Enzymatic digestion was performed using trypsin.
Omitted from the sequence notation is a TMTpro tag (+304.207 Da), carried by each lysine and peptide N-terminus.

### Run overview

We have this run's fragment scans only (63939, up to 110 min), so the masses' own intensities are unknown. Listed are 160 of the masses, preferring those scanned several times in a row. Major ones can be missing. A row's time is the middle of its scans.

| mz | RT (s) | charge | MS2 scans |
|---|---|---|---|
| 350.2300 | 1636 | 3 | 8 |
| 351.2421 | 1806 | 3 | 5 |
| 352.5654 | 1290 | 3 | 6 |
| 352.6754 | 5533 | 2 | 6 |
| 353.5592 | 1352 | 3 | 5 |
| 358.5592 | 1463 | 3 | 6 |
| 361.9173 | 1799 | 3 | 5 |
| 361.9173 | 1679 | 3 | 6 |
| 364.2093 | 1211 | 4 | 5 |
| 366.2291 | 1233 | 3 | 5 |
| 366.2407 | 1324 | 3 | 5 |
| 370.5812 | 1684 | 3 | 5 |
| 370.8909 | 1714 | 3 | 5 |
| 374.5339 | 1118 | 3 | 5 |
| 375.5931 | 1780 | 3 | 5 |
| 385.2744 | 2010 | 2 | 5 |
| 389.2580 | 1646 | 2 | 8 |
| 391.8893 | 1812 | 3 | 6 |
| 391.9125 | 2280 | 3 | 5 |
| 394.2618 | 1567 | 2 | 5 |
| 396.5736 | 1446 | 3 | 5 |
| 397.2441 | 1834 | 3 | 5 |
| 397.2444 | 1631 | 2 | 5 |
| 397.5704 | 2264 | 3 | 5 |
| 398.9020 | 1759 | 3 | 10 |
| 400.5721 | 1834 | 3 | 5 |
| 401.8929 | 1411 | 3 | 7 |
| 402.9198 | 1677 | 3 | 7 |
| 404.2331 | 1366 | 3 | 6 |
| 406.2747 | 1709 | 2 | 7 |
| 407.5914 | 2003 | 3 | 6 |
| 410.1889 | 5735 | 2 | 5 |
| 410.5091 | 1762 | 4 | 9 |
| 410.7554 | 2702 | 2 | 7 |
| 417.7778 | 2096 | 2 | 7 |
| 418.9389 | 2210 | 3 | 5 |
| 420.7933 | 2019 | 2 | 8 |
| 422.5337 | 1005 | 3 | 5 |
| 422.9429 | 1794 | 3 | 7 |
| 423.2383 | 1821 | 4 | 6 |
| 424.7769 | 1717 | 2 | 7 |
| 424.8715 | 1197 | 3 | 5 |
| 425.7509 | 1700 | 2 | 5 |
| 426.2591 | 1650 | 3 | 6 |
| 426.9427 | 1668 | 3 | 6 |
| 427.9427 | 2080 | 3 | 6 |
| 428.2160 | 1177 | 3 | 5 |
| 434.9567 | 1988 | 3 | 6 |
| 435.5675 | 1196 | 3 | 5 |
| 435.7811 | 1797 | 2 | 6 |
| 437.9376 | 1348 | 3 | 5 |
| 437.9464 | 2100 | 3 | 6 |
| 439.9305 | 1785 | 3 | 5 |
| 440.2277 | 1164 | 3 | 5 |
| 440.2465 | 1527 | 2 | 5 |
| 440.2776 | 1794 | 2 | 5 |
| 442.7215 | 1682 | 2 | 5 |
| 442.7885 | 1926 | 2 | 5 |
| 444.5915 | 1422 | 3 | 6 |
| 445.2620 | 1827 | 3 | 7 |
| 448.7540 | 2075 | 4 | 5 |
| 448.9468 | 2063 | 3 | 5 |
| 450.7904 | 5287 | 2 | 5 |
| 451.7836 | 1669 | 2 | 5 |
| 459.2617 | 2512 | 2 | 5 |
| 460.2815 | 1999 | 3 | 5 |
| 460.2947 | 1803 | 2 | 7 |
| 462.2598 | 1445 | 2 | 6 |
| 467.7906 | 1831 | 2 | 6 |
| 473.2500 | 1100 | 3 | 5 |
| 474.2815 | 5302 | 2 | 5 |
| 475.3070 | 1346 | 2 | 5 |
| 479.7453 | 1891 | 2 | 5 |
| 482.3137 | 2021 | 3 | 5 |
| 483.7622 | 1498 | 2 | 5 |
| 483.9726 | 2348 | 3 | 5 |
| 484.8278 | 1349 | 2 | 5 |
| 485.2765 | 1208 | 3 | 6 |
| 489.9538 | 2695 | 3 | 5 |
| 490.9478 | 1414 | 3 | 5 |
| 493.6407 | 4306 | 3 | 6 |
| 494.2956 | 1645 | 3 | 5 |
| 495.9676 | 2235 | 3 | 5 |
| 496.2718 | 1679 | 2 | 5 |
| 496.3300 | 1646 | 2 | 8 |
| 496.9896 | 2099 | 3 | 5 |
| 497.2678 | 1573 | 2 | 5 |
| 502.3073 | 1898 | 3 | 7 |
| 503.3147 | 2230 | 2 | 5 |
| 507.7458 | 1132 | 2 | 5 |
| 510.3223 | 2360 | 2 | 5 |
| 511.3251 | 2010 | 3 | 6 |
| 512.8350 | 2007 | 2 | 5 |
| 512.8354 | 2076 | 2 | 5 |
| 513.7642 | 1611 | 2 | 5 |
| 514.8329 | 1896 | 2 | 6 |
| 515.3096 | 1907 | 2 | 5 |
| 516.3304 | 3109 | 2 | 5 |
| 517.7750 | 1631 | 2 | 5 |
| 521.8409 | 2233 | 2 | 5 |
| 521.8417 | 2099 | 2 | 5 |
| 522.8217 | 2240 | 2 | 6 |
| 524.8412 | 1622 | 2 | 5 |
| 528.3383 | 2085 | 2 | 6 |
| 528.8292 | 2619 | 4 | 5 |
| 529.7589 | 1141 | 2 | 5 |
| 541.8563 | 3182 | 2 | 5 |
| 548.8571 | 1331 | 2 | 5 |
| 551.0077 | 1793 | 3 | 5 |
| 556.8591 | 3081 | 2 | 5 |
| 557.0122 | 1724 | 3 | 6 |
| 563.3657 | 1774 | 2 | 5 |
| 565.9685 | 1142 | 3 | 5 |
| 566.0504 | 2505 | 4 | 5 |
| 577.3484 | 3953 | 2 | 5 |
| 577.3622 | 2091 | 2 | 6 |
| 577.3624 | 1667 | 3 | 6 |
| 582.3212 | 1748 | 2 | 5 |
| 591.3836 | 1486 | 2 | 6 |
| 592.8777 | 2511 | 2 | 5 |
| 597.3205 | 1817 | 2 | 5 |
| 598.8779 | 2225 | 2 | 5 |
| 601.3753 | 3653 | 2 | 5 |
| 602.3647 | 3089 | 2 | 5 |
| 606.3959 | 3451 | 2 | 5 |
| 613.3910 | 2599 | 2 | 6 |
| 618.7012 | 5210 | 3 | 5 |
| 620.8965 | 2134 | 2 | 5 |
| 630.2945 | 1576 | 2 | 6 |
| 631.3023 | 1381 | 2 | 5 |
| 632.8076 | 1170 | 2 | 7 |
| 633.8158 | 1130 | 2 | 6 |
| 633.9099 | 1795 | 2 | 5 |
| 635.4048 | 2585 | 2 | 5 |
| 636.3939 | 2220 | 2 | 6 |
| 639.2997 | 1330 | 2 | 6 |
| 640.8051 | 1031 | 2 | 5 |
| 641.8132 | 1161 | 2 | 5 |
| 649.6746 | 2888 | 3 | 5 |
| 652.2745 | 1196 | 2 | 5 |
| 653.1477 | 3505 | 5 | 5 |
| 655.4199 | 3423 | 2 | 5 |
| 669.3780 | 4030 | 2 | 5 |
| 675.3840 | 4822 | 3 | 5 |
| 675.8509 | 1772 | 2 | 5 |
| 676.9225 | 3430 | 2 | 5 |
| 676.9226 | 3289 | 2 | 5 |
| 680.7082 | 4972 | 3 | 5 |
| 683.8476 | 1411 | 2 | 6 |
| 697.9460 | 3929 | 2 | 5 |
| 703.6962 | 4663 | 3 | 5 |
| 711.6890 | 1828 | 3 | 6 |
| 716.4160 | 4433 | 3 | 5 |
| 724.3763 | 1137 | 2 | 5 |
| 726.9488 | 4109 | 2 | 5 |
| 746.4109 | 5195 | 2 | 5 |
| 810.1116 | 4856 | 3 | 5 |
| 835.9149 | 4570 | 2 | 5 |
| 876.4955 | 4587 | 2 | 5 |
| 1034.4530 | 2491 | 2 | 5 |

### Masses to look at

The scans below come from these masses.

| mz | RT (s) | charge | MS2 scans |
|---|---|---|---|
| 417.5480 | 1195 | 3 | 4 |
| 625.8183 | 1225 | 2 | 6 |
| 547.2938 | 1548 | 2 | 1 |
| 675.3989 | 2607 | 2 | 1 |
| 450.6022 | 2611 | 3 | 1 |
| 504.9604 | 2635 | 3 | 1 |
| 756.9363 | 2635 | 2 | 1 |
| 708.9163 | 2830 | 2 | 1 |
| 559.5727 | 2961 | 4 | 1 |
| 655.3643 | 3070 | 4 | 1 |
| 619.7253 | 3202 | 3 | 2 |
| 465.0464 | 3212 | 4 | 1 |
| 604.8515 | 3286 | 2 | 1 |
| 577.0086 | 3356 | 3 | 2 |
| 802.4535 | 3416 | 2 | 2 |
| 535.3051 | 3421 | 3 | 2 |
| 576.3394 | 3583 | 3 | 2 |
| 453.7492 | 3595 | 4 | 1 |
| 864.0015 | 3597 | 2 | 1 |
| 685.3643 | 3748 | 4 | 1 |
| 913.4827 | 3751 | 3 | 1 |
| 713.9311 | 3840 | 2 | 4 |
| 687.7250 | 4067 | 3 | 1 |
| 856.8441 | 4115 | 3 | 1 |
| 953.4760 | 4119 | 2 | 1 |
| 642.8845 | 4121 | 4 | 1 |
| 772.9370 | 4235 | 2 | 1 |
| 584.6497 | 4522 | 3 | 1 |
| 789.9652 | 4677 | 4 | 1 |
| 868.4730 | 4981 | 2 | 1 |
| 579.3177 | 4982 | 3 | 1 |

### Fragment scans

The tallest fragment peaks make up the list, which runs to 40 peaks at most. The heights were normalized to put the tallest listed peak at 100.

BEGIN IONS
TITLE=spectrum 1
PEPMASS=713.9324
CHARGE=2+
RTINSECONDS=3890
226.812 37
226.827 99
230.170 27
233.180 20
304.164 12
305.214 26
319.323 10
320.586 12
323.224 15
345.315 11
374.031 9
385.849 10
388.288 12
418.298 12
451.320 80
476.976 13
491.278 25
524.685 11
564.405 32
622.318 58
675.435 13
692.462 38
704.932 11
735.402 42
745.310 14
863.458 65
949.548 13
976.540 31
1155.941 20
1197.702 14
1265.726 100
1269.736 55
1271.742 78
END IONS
Best candidate: GQ(deam)MIQLK - 98%
Annotation: 451.320 y1; 564.405 y2; 692.462 y3; 491.278 b2; 622.318 b3; 735.402 b4; 863.458 b5; 976.540 b6; 675.435 y3-NH3; 704.932 p-H2O++; 305.214 tag ion

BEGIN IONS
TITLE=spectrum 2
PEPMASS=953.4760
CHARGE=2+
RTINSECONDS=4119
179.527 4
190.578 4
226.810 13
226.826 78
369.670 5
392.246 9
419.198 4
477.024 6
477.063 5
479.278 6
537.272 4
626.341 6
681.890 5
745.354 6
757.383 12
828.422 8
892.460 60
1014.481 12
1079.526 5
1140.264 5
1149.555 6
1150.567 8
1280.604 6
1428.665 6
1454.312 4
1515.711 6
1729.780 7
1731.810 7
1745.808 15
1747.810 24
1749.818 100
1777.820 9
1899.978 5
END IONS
Best candidate: SSFMAADGQGLTFNR - 99%
Annotation: 537.272 y4; 892.460 y8; 1149.555 y11; 1280.604 y12; 392.246 b1; 479.278 b2; 626.341 b3; 757.383 b4; 828.422 b5; 1014.481 b7; 1731.810 b14; 419.198 y3-NH3; 1150.567 y11 isotope

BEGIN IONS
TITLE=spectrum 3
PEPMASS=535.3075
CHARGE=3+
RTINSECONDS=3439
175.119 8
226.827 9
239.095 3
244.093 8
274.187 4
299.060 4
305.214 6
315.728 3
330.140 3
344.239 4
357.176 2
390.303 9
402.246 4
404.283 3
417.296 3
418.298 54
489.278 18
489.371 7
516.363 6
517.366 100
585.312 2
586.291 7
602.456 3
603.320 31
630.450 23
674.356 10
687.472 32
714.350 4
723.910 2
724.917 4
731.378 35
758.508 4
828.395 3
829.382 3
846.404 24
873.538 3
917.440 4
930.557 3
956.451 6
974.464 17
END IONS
Best candidate: LVIGADGANSQVR - 99%
Annotation: 175.119 y1; 274.187 y2; 402.246 y3; 489.278 y4; 603.320 y5; 674.356 y6; 731.378 y7; 846.404 y8; 917.440 y9; 974.464 y10; 418.298 b1; 517.366 b2; 630.450 b3; 687.472 b4; 758.508 b5; 873.538 b6; 930.557 b7; 585.312 y5-H2O; 586.291 y5-NH3; 714.350 y7-NH3; 828.395 y8-H2O; 829.382 y8-NH3; 956.451 y10-H2O; 390.303 a1; 489.371 a2; 602.456 a3; 244.093 int GAD; 330.140 int NSQ; 357.176 int IGAD; 305.214 tag ion

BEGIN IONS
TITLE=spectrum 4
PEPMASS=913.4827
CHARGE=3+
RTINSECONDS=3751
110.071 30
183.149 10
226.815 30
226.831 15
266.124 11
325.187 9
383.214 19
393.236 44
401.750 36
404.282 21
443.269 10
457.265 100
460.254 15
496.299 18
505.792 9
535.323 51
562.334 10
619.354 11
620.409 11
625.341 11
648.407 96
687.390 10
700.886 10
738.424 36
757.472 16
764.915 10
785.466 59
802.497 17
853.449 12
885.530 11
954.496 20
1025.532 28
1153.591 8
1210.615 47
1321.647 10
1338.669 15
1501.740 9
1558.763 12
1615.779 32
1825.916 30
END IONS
Best candidate: VMIHQPLGGYQGQATDIEIHAR - 99%
Annotation: 383.214 y3; 496.299 y4; 625.341 y5; 738.424 y6; 853.449 y7; 954.496 y8; 1025.532 y9; 1153.591 y10; 1210.615 y11; 1338.669 y12; 1501.740 y13; 1558.763 y14; 1615.779 y15; 1825.916 y17; 404.282 b1; 535.323 b2; 648.407 b3; 785.466 b4; 393.236 b4++; 457.265 b5++; 505.792 b6++; 562.334 b7++; 619.354 b9++; 700.886 b10++; 764.915 b11++; 1321.647 y12-NH3; 620.409 a3; 757.472 a4; 266.124 int HQ; 325.187 int PLGG; 110.071 H immonium

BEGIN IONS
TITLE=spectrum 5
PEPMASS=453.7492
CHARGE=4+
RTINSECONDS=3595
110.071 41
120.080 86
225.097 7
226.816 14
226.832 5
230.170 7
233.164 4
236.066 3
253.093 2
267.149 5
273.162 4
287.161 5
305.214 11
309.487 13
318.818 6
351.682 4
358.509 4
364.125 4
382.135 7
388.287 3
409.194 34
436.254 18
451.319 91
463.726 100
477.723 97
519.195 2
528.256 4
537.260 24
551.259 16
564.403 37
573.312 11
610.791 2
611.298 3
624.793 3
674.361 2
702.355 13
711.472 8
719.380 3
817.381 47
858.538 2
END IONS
Best candidate: MHEDHFFIK - 99%
Annotation: 451.319 y1; 564.403 y2; 711.472 y3; 858.538 y4; 436.254 b1; 573.312 b2; 287.161 b2++; 702.355 b3; 351.682 b3++; 817.381 b4; 409.194 b4++; 477.723 b5++; 318.818 b5+++; 551.259 b6++; 624.793 b7++; 674.361 a3; 225.097 int DH-CO; 253.093 int DH; 364.125 int HED-H2O; 382.135 int HED; 519.195 int HEDH; 110.071 H immonium; 120.080 F immonium; 305.214 tag ion

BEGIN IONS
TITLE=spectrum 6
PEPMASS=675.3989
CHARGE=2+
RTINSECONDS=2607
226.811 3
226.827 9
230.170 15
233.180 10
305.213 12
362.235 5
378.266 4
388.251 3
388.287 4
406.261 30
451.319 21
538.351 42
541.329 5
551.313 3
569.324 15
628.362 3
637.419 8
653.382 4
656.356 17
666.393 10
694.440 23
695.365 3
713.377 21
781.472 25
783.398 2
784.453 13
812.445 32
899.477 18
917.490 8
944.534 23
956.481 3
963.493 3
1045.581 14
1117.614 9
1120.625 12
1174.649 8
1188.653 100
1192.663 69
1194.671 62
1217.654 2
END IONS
Best candidate: TYSGVSK - 99%
Annotation: 451.319 y1; 538.351 y2; 637.419 y3; 694.440 y4; 781.472 y5; 944.534 y6; 406.261 b1; 569.324 b2; 656.356 b3; 713.377 b4; 812.445 b5; 899.477 b6; 551.313 b2-H2O; 695.365 b4-H2O; 378.266 a1; 541.329 a2; 628.362 a3; 784.453 a5; 666.393 p-H2O++; 305.213 tag ion

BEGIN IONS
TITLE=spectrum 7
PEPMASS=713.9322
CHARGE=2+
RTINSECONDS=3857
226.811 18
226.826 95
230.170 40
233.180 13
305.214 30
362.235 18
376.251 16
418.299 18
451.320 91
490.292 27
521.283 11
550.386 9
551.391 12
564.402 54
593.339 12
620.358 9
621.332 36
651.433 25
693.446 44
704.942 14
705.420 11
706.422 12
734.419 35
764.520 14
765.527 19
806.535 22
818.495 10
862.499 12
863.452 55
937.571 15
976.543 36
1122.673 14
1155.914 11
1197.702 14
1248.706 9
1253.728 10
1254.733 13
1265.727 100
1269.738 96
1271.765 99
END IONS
Same precursor as scan 1. A modification may sit on another residue here, which would move the fragments between the two sites. Recurring here: that scan's b5, b6, y1 and y2.
Best candidate: GQMIQ(deam)LK - 99%
Annotation: 451.320 y1; 564.402 y2; 693.446 y3; 806.535 y4; 937.571 y5; 362.235 b1; 490.292 b2; 621.332 b3; 734.419 b4; 863.452 b5; 976.543 b6; 593.339 a3; 706.422 a4; 705.420 p-NH3++; 305.214 tag ion

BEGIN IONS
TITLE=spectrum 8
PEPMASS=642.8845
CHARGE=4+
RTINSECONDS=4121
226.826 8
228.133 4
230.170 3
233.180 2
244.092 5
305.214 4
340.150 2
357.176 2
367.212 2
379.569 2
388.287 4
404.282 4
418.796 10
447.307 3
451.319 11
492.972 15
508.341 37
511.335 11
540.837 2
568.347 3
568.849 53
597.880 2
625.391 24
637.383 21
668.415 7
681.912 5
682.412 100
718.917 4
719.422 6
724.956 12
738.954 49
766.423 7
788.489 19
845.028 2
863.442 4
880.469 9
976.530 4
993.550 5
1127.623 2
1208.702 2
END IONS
Best candidate: VKGQDINLVLNEEGK - 99%
Annotation: 451.319 y1; 508.341 y2; 637.383 y3; 766.423 y4; 880.469 y5; 993.550 y6; 404.282 b1; 418.796 b2++; 447.307 b3++; 511.335 b4++; 568.849 b5++; 625.391 b6++; 682.412 b7++; 738.954 b8++; 788.489 b9++; 845.028 b10++; 863.442 y5-NH3; 976.530 y6-NH3; 228.133 int IN; 244.092 int QD; 357.176 int QDI; 305.214 tag ion

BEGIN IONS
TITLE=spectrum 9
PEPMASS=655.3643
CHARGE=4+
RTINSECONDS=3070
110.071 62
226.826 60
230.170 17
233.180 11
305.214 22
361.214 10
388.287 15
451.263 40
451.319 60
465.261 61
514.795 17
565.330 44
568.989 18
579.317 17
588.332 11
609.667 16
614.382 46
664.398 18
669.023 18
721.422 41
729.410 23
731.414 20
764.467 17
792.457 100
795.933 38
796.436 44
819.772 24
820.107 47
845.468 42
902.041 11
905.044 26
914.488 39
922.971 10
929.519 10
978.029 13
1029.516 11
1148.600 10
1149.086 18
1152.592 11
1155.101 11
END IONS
Best candidate: PYVGAHVEKDGQDYK - 99%
Annotation: 451.319 y1; 614.382 y2; 729.410 y3; 914.488 y5; 1029.516 y6; 731.414 y7++; 795.933 y8++; 845.468 y9++; 609.667 y10+++; 978.029 y12++; 565.330 b2; 664.398 b3; 721.422 b4; 792.457 b5; 929.519 b6; 465.261 b6++; 514.795 b7++; 579.317 b8++; 568.989 b10+++; 669.023 b13+++; 764.467 a5; 110.071 H immonium; 305.214 tag ion; 796.436 y8++ isotope

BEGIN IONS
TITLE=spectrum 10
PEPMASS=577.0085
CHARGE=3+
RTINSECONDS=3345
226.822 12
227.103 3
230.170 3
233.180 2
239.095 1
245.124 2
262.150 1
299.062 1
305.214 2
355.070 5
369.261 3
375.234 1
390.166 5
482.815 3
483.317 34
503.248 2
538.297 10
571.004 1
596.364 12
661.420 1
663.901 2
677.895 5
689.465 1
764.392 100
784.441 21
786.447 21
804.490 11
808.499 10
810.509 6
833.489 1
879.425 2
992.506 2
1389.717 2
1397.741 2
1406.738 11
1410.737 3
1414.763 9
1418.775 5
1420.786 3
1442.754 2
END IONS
Best candidate: KIDPEYLSR - 99%
Annotation: 262.150 y2; 375.234 y3; 538.297 y4; 764.392 y6; 879.425 y7; 992.506 y8; 369.261 b1++; 483.317 b3++; 596.364 b5++; 677.895 b6++; 245.124 y2-NH3; 571.004 p-H2O+++; 227.103 int PE; 390.166 int PEY; 503.248 int PEYL; 305.214 tag ion

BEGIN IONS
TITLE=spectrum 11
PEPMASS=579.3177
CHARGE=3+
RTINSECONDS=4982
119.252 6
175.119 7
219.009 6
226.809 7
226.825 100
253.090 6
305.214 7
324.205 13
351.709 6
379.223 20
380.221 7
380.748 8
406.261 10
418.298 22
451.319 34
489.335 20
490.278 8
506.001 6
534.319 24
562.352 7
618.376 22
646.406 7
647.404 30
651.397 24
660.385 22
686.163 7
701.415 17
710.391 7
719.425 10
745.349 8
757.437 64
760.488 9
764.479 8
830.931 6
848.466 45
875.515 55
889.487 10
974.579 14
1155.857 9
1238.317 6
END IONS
Best candidate: IAETEMPGLMALR - 99%
Annotation: 175.119 y1; 490.278 y4; 660.385 y6; 757.437 y7; 379.223 y7++; 418.298 b1; 489.335 b2; 618.376 b3; 719.425 b4; 848.466 b5; 701.415 b4-H2O; 305.214 tag ion
Further peaks fit a co-eluting peptide: TQLIDVIAEK (3+, m/z 580.03): 451.319 y1; 534.319 b2; 647.404 b3; 651.397 y3; 760.488 b4; 764.479 y4; 875.515 b5; 974.579 b6

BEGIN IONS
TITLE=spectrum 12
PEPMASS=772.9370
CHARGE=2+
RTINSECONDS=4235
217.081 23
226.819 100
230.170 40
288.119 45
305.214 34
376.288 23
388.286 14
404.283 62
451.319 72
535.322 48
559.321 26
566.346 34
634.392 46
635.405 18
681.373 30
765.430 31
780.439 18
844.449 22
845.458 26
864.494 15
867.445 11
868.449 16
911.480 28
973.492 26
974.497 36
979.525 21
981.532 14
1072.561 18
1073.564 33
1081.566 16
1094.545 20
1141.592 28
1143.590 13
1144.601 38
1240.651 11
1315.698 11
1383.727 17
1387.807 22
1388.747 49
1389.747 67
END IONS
Best candidate: VMVMVDDK - 99%
Annotation: 451.319 y1; 566.346 y2; 681.373 y3; 780.439 y4; 911.480 y5; 1141.592 y7; 404.283 b1; 535.322 b2; 634.392 b3; 765.430 b4; 864.494 b5; 979.525 b6; 1094.545 b7; 376.288 a1; 305.214 tag ion

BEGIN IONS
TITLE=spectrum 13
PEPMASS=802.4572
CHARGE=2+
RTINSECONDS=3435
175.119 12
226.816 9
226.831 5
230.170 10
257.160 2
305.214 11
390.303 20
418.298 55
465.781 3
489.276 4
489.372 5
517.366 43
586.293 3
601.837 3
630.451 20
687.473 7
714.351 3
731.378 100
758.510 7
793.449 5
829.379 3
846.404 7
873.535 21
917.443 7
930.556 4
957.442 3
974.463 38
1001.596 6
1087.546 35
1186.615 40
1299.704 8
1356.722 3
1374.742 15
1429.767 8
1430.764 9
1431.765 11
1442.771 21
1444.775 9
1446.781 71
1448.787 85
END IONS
The same neutral mass as scan 3, in a different charge state and at about the same time. Shared peaks include scan 3's b6, b7, y1, y4, y7, y8, y9 and y10.
Best candidate: LVIGADGANSQVR - 99%
Annotation: 175.119 y1; 489.276 y4; 731.378 y7; 846.404 y8; 917.443 y9; 974.463 y10; 1087.546 y11; 1186.615 y12; 418.298 b1; 517.366 b2; 630.451 b3; 687.473 b4; 758.510 b5; 873.535 b6; 930.556 b7; 1001.596 b8; 257.160 y2-NH3; 586.293 y5-NH3; 714.351 y7-NH3; 829.379 y8-NH3; 957.442 y10-NH3; 390.303 a1; 489.372 a2; 793.449 p-H2O++; 305.214 tag ion

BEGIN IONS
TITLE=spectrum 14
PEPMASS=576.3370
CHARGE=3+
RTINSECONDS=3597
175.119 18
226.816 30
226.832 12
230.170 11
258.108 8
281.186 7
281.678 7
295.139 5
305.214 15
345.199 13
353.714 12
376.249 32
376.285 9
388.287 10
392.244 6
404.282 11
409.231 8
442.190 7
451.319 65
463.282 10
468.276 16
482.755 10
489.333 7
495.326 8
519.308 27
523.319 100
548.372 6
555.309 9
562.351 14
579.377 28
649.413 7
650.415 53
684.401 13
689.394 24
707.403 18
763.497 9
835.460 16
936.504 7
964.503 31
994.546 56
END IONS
Best candidate: AFPSQEIAQK - 99%
Annotation: 451.319 y1; 579.377 y2; 650.415 y3; 763.497 y4; 376.249 b1; 523.319 b2; 707.403 b4; 835.460 b5; 964.503 b6; 562.351 y2-NH3; 281.678 y2-NH3++; 689.394 b4-H2O; 495.326 a2; 936.504 a6; 258.108 int QE; 442.190 int PSQE; 305.214 tag ion

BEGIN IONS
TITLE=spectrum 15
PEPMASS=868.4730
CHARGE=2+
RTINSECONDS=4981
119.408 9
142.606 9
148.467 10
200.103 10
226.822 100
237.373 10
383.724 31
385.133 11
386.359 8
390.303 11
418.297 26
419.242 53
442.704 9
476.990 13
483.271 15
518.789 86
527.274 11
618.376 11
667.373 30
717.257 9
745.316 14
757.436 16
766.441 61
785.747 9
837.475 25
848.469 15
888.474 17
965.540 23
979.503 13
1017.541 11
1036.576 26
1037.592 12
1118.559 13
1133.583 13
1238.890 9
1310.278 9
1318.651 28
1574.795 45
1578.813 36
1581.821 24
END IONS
Same neutral mass as scan 11, in a different charge state and at about the same time. The peaks in common include scan 11's b1, b3, b5 and y7.
Best candidate: IAETEMPGLMALR - 99%
Annotation: 757.436 y7; 888.474 y8; 1118.559 y10; 1318.651 y12; 418.297 b1; 618.376 b3; 848.469 b5; 979.503 b6; 1133.583 b8; 390.303 a1

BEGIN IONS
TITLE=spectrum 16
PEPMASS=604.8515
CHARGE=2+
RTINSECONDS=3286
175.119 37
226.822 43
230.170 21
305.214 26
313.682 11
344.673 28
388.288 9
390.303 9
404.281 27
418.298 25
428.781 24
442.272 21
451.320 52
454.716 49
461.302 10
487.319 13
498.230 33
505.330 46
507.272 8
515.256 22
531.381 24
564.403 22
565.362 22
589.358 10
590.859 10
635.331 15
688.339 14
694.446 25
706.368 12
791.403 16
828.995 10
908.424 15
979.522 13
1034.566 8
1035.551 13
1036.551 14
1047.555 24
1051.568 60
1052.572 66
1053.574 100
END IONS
Best candidate: ILYPQDR - 85%
Annotation: 175.119 y1; 515.256 y4; 791.403 y6; 418.298 b1; 531.381 b2; 694.446 b3; 498.230 y4-NH3; 390.303 a1; 305.214 tag ion

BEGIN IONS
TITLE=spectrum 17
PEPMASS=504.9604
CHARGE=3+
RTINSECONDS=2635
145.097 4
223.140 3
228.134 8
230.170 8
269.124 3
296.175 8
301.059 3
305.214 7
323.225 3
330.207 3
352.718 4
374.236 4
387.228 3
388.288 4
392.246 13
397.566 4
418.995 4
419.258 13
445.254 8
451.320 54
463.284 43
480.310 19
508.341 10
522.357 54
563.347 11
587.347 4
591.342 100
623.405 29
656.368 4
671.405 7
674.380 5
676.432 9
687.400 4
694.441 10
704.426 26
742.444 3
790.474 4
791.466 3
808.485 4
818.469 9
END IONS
Best candidate: NPASPAYGK - 99%
Annotation: 451.320 y1; 508.341 y2; 671.405 y3; 742.444 y4; 419.258 b1; 587.347 b3; 674.380 b4; 656.368 b4-H2O; 305.214 tag ion
Further peaks fit a co-eluting peptide: SAQLNATAK (3+, m/z 504.64): 463.284 b2; 522.357 y2; 591.342 b3; 623.405 y3; 694.441 y4; 704.426 b4; 808.485 y5; 818.469 b5

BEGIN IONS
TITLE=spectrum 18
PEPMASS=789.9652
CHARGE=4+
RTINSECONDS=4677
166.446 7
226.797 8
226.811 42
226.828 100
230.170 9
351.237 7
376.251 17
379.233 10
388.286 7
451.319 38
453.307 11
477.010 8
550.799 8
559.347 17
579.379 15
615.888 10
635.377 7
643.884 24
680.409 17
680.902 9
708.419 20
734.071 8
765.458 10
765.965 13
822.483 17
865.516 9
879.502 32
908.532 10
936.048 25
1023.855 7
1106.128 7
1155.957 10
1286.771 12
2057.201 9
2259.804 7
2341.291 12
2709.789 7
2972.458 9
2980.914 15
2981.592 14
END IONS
Best candidate: APKPDIEGINNIPPAISIEQK - 99%
Annotation: 451.319 y1; 579.379 y2; 708.419 y3; 908.532 y5; 1286.771 y9; 643.884 y9++; 376.251 b1; 453.307 b3++; 559.347 b5++; 615.888 b6++; 680.409 b7++; 765.458 b9++; 822.483 b10++; 879.502 b11++; 936.048 b12++; 635.377 y9-NH3++; 379.233 int IPPA; 765.965 b9++ isotope

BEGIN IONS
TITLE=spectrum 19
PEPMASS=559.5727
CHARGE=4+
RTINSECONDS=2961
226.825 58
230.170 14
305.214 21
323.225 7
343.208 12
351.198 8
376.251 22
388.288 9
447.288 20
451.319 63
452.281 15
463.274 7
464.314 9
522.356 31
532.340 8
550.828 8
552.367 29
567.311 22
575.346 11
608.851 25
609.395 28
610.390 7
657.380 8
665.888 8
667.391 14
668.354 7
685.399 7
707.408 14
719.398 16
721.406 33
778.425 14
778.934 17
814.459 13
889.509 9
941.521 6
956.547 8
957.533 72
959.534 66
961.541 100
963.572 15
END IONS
Best candidate: AAQSGLLRDPQNASAK - 99%
Annotation: 451.319 y1; 522.356 y2; 376.251 b1; 447.288 b2; 575.346 b3; 719.398 b5; 608.851 b9++; 657.380 b10++; 721.406 b11++; 778.425 b12++; 778.934 y12-NH3++; 305.214 tag ion

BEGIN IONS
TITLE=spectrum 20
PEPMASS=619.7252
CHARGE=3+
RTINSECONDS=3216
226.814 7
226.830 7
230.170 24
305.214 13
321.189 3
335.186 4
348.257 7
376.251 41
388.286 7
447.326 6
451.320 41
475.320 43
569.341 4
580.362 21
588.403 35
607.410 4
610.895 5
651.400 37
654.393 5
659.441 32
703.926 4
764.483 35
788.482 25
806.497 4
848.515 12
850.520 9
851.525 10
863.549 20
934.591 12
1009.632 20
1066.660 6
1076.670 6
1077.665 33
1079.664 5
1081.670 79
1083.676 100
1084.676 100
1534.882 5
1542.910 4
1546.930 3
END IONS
Best candidate: EKAEALGVK - 90%
Annotation: 451.320 y1; 607.410 y3; 569.341 b5++; 654.393 b7++; 703.926 b8++; 305.214 tag ion

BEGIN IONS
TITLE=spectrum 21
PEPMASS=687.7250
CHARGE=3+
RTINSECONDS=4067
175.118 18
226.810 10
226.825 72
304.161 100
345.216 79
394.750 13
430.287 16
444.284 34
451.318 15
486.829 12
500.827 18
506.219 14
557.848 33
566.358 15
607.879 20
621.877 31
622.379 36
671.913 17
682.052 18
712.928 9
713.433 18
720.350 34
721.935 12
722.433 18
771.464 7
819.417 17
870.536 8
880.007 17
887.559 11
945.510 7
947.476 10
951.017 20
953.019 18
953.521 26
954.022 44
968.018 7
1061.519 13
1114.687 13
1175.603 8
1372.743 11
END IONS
Best candidate: RIDVVINQVTISDER - 99%
Annotation: 175.118 y1; 304.161 y2; 506.219 y4; 720.350 y6; 819.417 y7; 947.476 y8; 1061.519 y9; 1372.743 y12; 345.216 b3++; 394.750 b4++; 887.559 b5; 444.284 b5++; 500.827 b6++; 1114.687 b7; 557.848 b7++; 621.877 b8++; 721.935 b10++; 771.464 b4-NH3; 870.536 b5-NH3; 712.928 b10-H2O++; 682.052 p-NH3+++; 622.379 b8++ isotope; 722.433 b10++ isotope

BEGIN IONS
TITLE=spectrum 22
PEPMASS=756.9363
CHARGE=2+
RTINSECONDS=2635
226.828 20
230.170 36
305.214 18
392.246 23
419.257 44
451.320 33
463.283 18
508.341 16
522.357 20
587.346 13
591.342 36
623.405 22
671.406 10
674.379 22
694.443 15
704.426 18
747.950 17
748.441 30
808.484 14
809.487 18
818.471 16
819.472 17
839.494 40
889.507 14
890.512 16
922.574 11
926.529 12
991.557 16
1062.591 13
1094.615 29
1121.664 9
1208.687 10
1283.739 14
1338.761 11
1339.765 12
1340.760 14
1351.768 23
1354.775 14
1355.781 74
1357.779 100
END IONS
The same neutral mass as scan 17, at another charge and at about the same time. Shared peaks include scan 17's b1, b3, b4, y1, y2 and y3.
Best candidate: NPASPAYGK - 99%
Annotation: 451.320 y1; 508.341 y2; 671.406 y3; 839.494 y5; 926.529 y6; 1094.615 y8; 419.257 b1; 587.346 b3; 674.379 b4; 305.214 tag ion
Further peaks fit a co-eluting peptide: SAQLNATAK (2+, m/z 756.45): 463.283 b2; 522.357 y2; 591.342 b3; 623.405 y3; 694.443 y4; 704.426 b4; 808.484 y5; 818.471 b5; 889.507 b6

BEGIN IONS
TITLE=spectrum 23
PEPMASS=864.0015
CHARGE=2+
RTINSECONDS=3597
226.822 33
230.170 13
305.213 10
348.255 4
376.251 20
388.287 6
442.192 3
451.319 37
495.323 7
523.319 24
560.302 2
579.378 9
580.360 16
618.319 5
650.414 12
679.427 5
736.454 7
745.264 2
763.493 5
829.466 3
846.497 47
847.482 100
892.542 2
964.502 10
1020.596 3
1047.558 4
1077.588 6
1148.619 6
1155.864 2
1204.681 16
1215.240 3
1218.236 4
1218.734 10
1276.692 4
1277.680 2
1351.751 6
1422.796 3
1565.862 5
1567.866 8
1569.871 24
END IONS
Same neutral mass as scan 14, at another charge and at about the same time. Shared peaks include that scan's b1, b2, b6, y1, y2, y3 and y4.
Best candidate: AFPSQEIAQK - 99%
Annotation: 451.319 y1; 579.378 y2; 650.414 y3; 763.493 y4; 892.542 y5; 1020.596 y6; 1204.681 y8; 1351.751 y9; 376.251 b1; 523.319 b2; 964.502 b6; 1077.588 b7; 1148.619 b8; 1276.692 b9; 348.255 a1; 495.323 a2; 442.192 int PSQE; 305.213 tag ion

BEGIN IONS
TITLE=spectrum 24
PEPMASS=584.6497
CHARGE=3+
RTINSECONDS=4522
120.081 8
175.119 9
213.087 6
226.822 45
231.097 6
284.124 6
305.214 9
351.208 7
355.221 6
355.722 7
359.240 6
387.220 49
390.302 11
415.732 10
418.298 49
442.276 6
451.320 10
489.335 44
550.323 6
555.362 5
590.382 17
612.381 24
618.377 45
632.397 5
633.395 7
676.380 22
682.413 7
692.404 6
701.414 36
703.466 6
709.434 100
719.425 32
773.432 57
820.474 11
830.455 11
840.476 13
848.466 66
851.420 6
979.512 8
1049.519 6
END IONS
Against scan 15, this peptide measures about 16.00 Da heavier. Shared peaks include scan 15's b1, b3, b5 and b6. Shifted by that mass: that scan's y7 to 773.432.
Best candidate: IAETEMPGLM(ox)ALR - 99%
Annotation: 175.119 y1; 359.240 y3; 676.380 y6; 773.432 y7; 387.220 y7++; 418.298 b1; 489.335 b2; 618.377 b3; 719.425 b4; 848.466 b5; 979.512 b6; 442.276 y4-CH4SO; 555.362 y5-CH4SO; 612.381 y6-CH4SO; 709.434 y7-CH4SO; 355.221 y7-CH4SO++; 840.476 y8-CH4SO; 701.414 b4-H2O; 830.455 b5-H2O; 390.302 a1; 590.382 a3; 820.474 a5; 213.087 int ET-H2O; 231.097 int ET; 305.214 tag ion

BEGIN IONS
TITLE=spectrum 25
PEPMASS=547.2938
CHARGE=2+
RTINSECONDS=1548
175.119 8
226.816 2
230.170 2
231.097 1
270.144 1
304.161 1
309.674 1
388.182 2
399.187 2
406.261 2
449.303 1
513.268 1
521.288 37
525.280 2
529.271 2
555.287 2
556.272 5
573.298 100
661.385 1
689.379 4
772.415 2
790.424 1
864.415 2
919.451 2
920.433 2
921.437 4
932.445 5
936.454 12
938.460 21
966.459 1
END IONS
Best candidate: TDPATER - 99%
Annotation: 175.119 y1; 304.161 y2; 573.298 y5; 406.261 b1; 521.288 b2; 689.379 b4; 790.424 b5; 388.182 y3-NH3; 555.287 y5-H2O; 556.272 y5-NH3; 772.415 b5-H2O; 661.385 a4; 231.097 int TE; 270.144 int PAT; 399.187 int PATE

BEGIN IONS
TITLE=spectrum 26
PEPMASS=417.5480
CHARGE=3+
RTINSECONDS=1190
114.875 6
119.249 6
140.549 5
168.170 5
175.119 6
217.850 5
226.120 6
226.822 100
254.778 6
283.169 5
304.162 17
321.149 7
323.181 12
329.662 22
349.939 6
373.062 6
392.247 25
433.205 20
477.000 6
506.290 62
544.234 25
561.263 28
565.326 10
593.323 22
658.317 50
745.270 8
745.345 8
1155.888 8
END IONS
Best candidate: SNSPQEER - 99%
Annotation: 175.119 y1; 304.162 y2; 433.205 y3; 561.263 y4; 658.317 y5; 329.662 y5++; 745.345 y6; 392.247 b1; 506.290 b2; 593.323 b3; 544.234 y4-NH3; 321.149 y5-NH3++; 565.326 a3; 226.120 int PQ

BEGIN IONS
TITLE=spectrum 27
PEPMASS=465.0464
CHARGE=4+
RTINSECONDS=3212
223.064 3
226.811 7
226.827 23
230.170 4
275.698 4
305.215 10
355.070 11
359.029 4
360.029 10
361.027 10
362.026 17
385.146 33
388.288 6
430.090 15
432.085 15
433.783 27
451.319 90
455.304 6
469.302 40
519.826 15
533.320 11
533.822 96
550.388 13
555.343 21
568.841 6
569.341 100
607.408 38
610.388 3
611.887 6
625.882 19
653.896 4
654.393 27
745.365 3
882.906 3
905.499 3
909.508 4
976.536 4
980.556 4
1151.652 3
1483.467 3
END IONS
Same neutral mass as scan 20, at another charge and at about the same time. Recurring here: scan 20's b5++, b7++, y1 and y3.
Best candidate: EKAEALGVK - 99%
Annotation: 451.319 y1; 550.388 y2; 275.698 y2++; 607.408 y3; 433.783 b2++; 469.302 b3++; 533.822 b4++; 569.341 b5++; 625.882 b6++; 654.393 b7++; 305.215 tag ion

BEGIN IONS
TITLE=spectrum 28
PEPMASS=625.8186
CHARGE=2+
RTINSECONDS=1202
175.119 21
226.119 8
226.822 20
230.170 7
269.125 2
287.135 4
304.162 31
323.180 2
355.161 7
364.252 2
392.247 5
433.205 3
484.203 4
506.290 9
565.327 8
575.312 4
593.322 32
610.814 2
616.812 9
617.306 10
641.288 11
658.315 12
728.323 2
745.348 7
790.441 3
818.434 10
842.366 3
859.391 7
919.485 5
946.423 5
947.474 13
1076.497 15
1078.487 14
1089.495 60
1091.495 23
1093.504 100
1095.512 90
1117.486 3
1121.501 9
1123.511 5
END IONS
Same neutral mass as scan 26, in a different charge state and at about the same time. Shared peaks include scan 26's b1, b2, b3, y1, y2, y3, y5 and y6.
Best candidate: SNSPQEER - 99%
Annotation: 175.119 y1; 304.162 y2; 433.205 y3; 658.315 y5; 745.348 y6; 859.391 y7; 392.247 b1; 506.290 b2; 593.322 b3; 818.434 b5; 947.474 b6; 287.135 y2-NH3; 641.288 y5-NH3; 728.323 y6-NH3; 842.366 y7-NH3; 575.312 b3-H2O; 364.252 a1; 565.327 a3; 790.441 a5; 919.485 a6; 616.812 p-H2O++; 617.306 p-NH3++; 355.161 int PQE; 484.203 int PQEE

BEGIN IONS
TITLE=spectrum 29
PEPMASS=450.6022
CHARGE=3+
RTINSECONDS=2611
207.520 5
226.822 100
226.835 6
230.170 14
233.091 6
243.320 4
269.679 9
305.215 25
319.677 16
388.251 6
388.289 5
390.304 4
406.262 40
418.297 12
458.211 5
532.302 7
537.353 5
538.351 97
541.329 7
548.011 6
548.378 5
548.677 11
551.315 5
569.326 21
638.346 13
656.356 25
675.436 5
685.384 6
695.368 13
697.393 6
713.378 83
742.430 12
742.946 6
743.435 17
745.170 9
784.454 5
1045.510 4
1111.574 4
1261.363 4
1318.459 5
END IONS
Same neutral mass as scan 6, in a different charge state and at about the same time. Recurring here: that scan's b1, b2, b3, b4 and y2.
Best candidate: TYSGVSK - 98%
Annotation: 538.351 y2; 269.679 y2++; 406.262 b1; 569.326 b2; 656.356 b3; 713.378 b4; 551.315 b2-H2O; 638.346 b3-H2O; 695.368 b4-H2O; 541.329 a2; 685.384 a4; 305.215 tag ion

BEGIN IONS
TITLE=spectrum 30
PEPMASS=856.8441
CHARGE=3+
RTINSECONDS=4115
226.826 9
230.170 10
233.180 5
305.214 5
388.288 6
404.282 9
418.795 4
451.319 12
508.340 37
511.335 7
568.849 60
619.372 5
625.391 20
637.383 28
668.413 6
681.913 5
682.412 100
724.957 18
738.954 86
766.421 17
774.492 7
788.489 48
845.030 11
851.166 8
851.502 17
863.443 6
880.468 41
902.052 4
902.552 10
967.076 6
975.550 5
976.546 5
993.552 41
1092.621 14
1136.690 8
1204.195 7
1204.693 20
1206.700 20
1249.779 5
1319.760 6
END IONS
Same neutral mass as scan 8, at another charge and at about the same time. Recurring here: scan 8's b9++, b10++, y1, y2, y3, y4, y5 and y6.
Best candidate: VKGQDINLVLNEEGK - 99%
Annotation: 451.319 y1; 508.340 y2; 637.383 y3; 766.421 y4; 880.468 y5; 993.552 y6; 1092.621 y7; 404.282 b1; 418.795 b2++; 511.335 b4++; 1136.690 b5; 568.849 b5++; 1249.779 b6; 625.391 b6++; 682.412 b7++; 738.954 b8++; 788.489 b9++; 845.030 b10++; 902.052 b11++; 619.372 y3-H2O; 863.443 y5-NH3; 975.550 y6-H2O; 851.166 p-NH3+++; 305.214 tag ion; 851.502 p-NH3+++ isotope; 976.546 y6-H2O isotope

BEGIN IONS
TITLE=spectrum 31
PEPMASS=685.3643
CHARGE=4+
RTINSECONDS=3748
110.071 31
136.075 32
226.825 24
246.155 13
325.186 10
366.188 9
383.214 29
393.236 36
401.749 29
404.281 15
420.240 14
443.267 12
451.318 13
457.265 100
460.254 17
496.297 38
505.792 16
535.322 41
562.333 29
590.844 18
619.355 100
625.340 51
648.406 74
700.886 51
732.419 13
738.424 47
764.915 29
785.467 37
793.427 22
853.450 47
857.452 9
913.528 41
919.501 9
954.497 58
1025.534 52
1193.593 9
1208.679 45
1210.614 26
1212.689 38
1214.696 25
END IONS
The same neutral mass as scan 4, in a different charge state and at about the same time. The peaks in common include that scan's y3, y4, y5, y6, y7, y8, y9 and y11.
Best candidate: VMIHQPLGGYQGQATDIEIHAR - 99%
Annotation: 246.155 y2; 383.214 y3; 496.297 y4; 625.340 y5; 738.424 y6; 853.450 y7; 954.497 y8; 1025.534 y9; 1210.614 y11; 404.281 b1; 535.322 b2; 648.406 b3; 785.467 b4; 393.236 b4++; 913.528 b5; 457.265 b5++; 505.792 b6++; 562.333 b7++; 590.844 b8++; 619.355 b9++; 700.886 b10++; 764.915 b11++; 793.427 b12++; 857.452 b13++; 366.188 y3-NH3; 1193.593 y11-NH3; 325.186 int PLGG; 110.071 H immonium; 136.075 Y immonium

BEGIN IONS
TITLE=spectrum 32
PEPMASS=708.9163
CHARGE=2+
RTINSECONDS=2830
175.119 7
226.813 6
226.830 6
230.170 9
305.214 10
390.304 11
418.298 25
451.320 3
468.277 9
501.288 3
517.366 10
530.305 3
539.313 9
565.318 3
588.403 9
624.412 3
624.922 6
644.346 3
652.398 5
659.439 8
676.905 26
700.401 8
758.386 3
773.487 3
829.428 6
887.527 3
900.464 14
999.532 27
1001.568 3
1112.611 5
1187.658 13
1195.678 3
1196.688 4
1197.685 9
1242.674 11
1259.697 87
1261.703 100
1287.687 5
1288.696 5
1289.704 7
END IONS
Best candidate: IVAANNNQLR - 99%
Annotation: 175.119 y1; 530.305 y4; 644.346 y5; 758.386 y6; 829.428 y7; 900.464 y8; 999.532 y9; 418.298 b1; 517.366 b2; 588.403 b3; 659.439 b4; 773.487 b5; 887.527 b6; 1001.568 b7; 1112.611 b8-NH3; 390.304 a1; 700.401 p-NH3++; 305.214 tag ion

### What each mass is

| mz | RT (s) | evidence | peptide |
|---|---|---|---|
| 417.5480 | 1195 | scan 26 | SNSPQEER |
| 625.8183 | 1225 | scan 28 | SNSPQEER |
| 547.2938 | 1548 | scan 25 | TDPATER |
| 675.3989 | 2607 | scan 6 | TYSGVSK |
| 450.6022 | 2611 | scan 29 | TYSGVSK |
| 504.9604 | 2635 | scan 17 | NPASPAYGK |
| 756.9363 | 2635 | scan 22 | NPASPAYGK |
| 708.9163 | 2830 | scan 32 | IVAANNNQLR |
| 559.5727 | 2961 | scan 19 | AAQSGLLRDPQNASAK |
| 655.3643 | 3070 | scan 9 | PYVGAHVEKDGQDYK |
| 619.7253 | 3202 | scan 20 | EKAEALGVK |
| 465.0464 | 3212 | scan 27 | EKAEALGVK |
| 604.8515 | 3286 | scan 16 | ILYPQDR |
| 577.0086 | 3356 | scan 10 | KIDPEYLSR |
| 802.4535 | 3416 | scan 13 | LVIGADGANSQVR |
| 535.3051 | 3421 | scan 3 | LVIGADGANSQVR |
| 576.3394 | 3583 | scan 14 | AFPSQEIAQK |
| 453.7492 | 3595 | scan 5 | MHEDHFFIK |
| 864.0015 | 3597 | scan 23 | AFPSQEIAQK |
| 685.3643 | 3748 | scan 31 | VMIHQPLGGYQGQATDIEIHAR |
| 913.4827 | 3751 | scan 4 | VMIHQPLGGYQGQATDIEIHAR |
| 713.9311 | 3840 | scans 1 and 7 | GQMIQ(deam)LK |
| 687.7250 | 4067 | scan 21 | RIDVVINQVTISDER |
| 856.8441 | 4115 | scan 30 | VKGQDINLVLNEEGK |
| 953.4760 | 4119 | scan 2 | SSFMAADGQGLTFNR |
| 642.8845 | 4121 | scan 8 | VKGQDINLVLNEEGK |
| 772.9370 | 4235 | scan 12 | VMVMVDDK |
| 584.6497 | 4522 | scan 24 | IAETEMPGLM(ox)ALR |
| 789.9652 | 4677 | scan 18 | APKPDIEGINNIPPAISIEQK |
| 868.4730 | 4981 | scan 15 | IAETEMPGLMALR |
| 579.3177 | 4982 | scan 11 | IAETEMPGLMALR |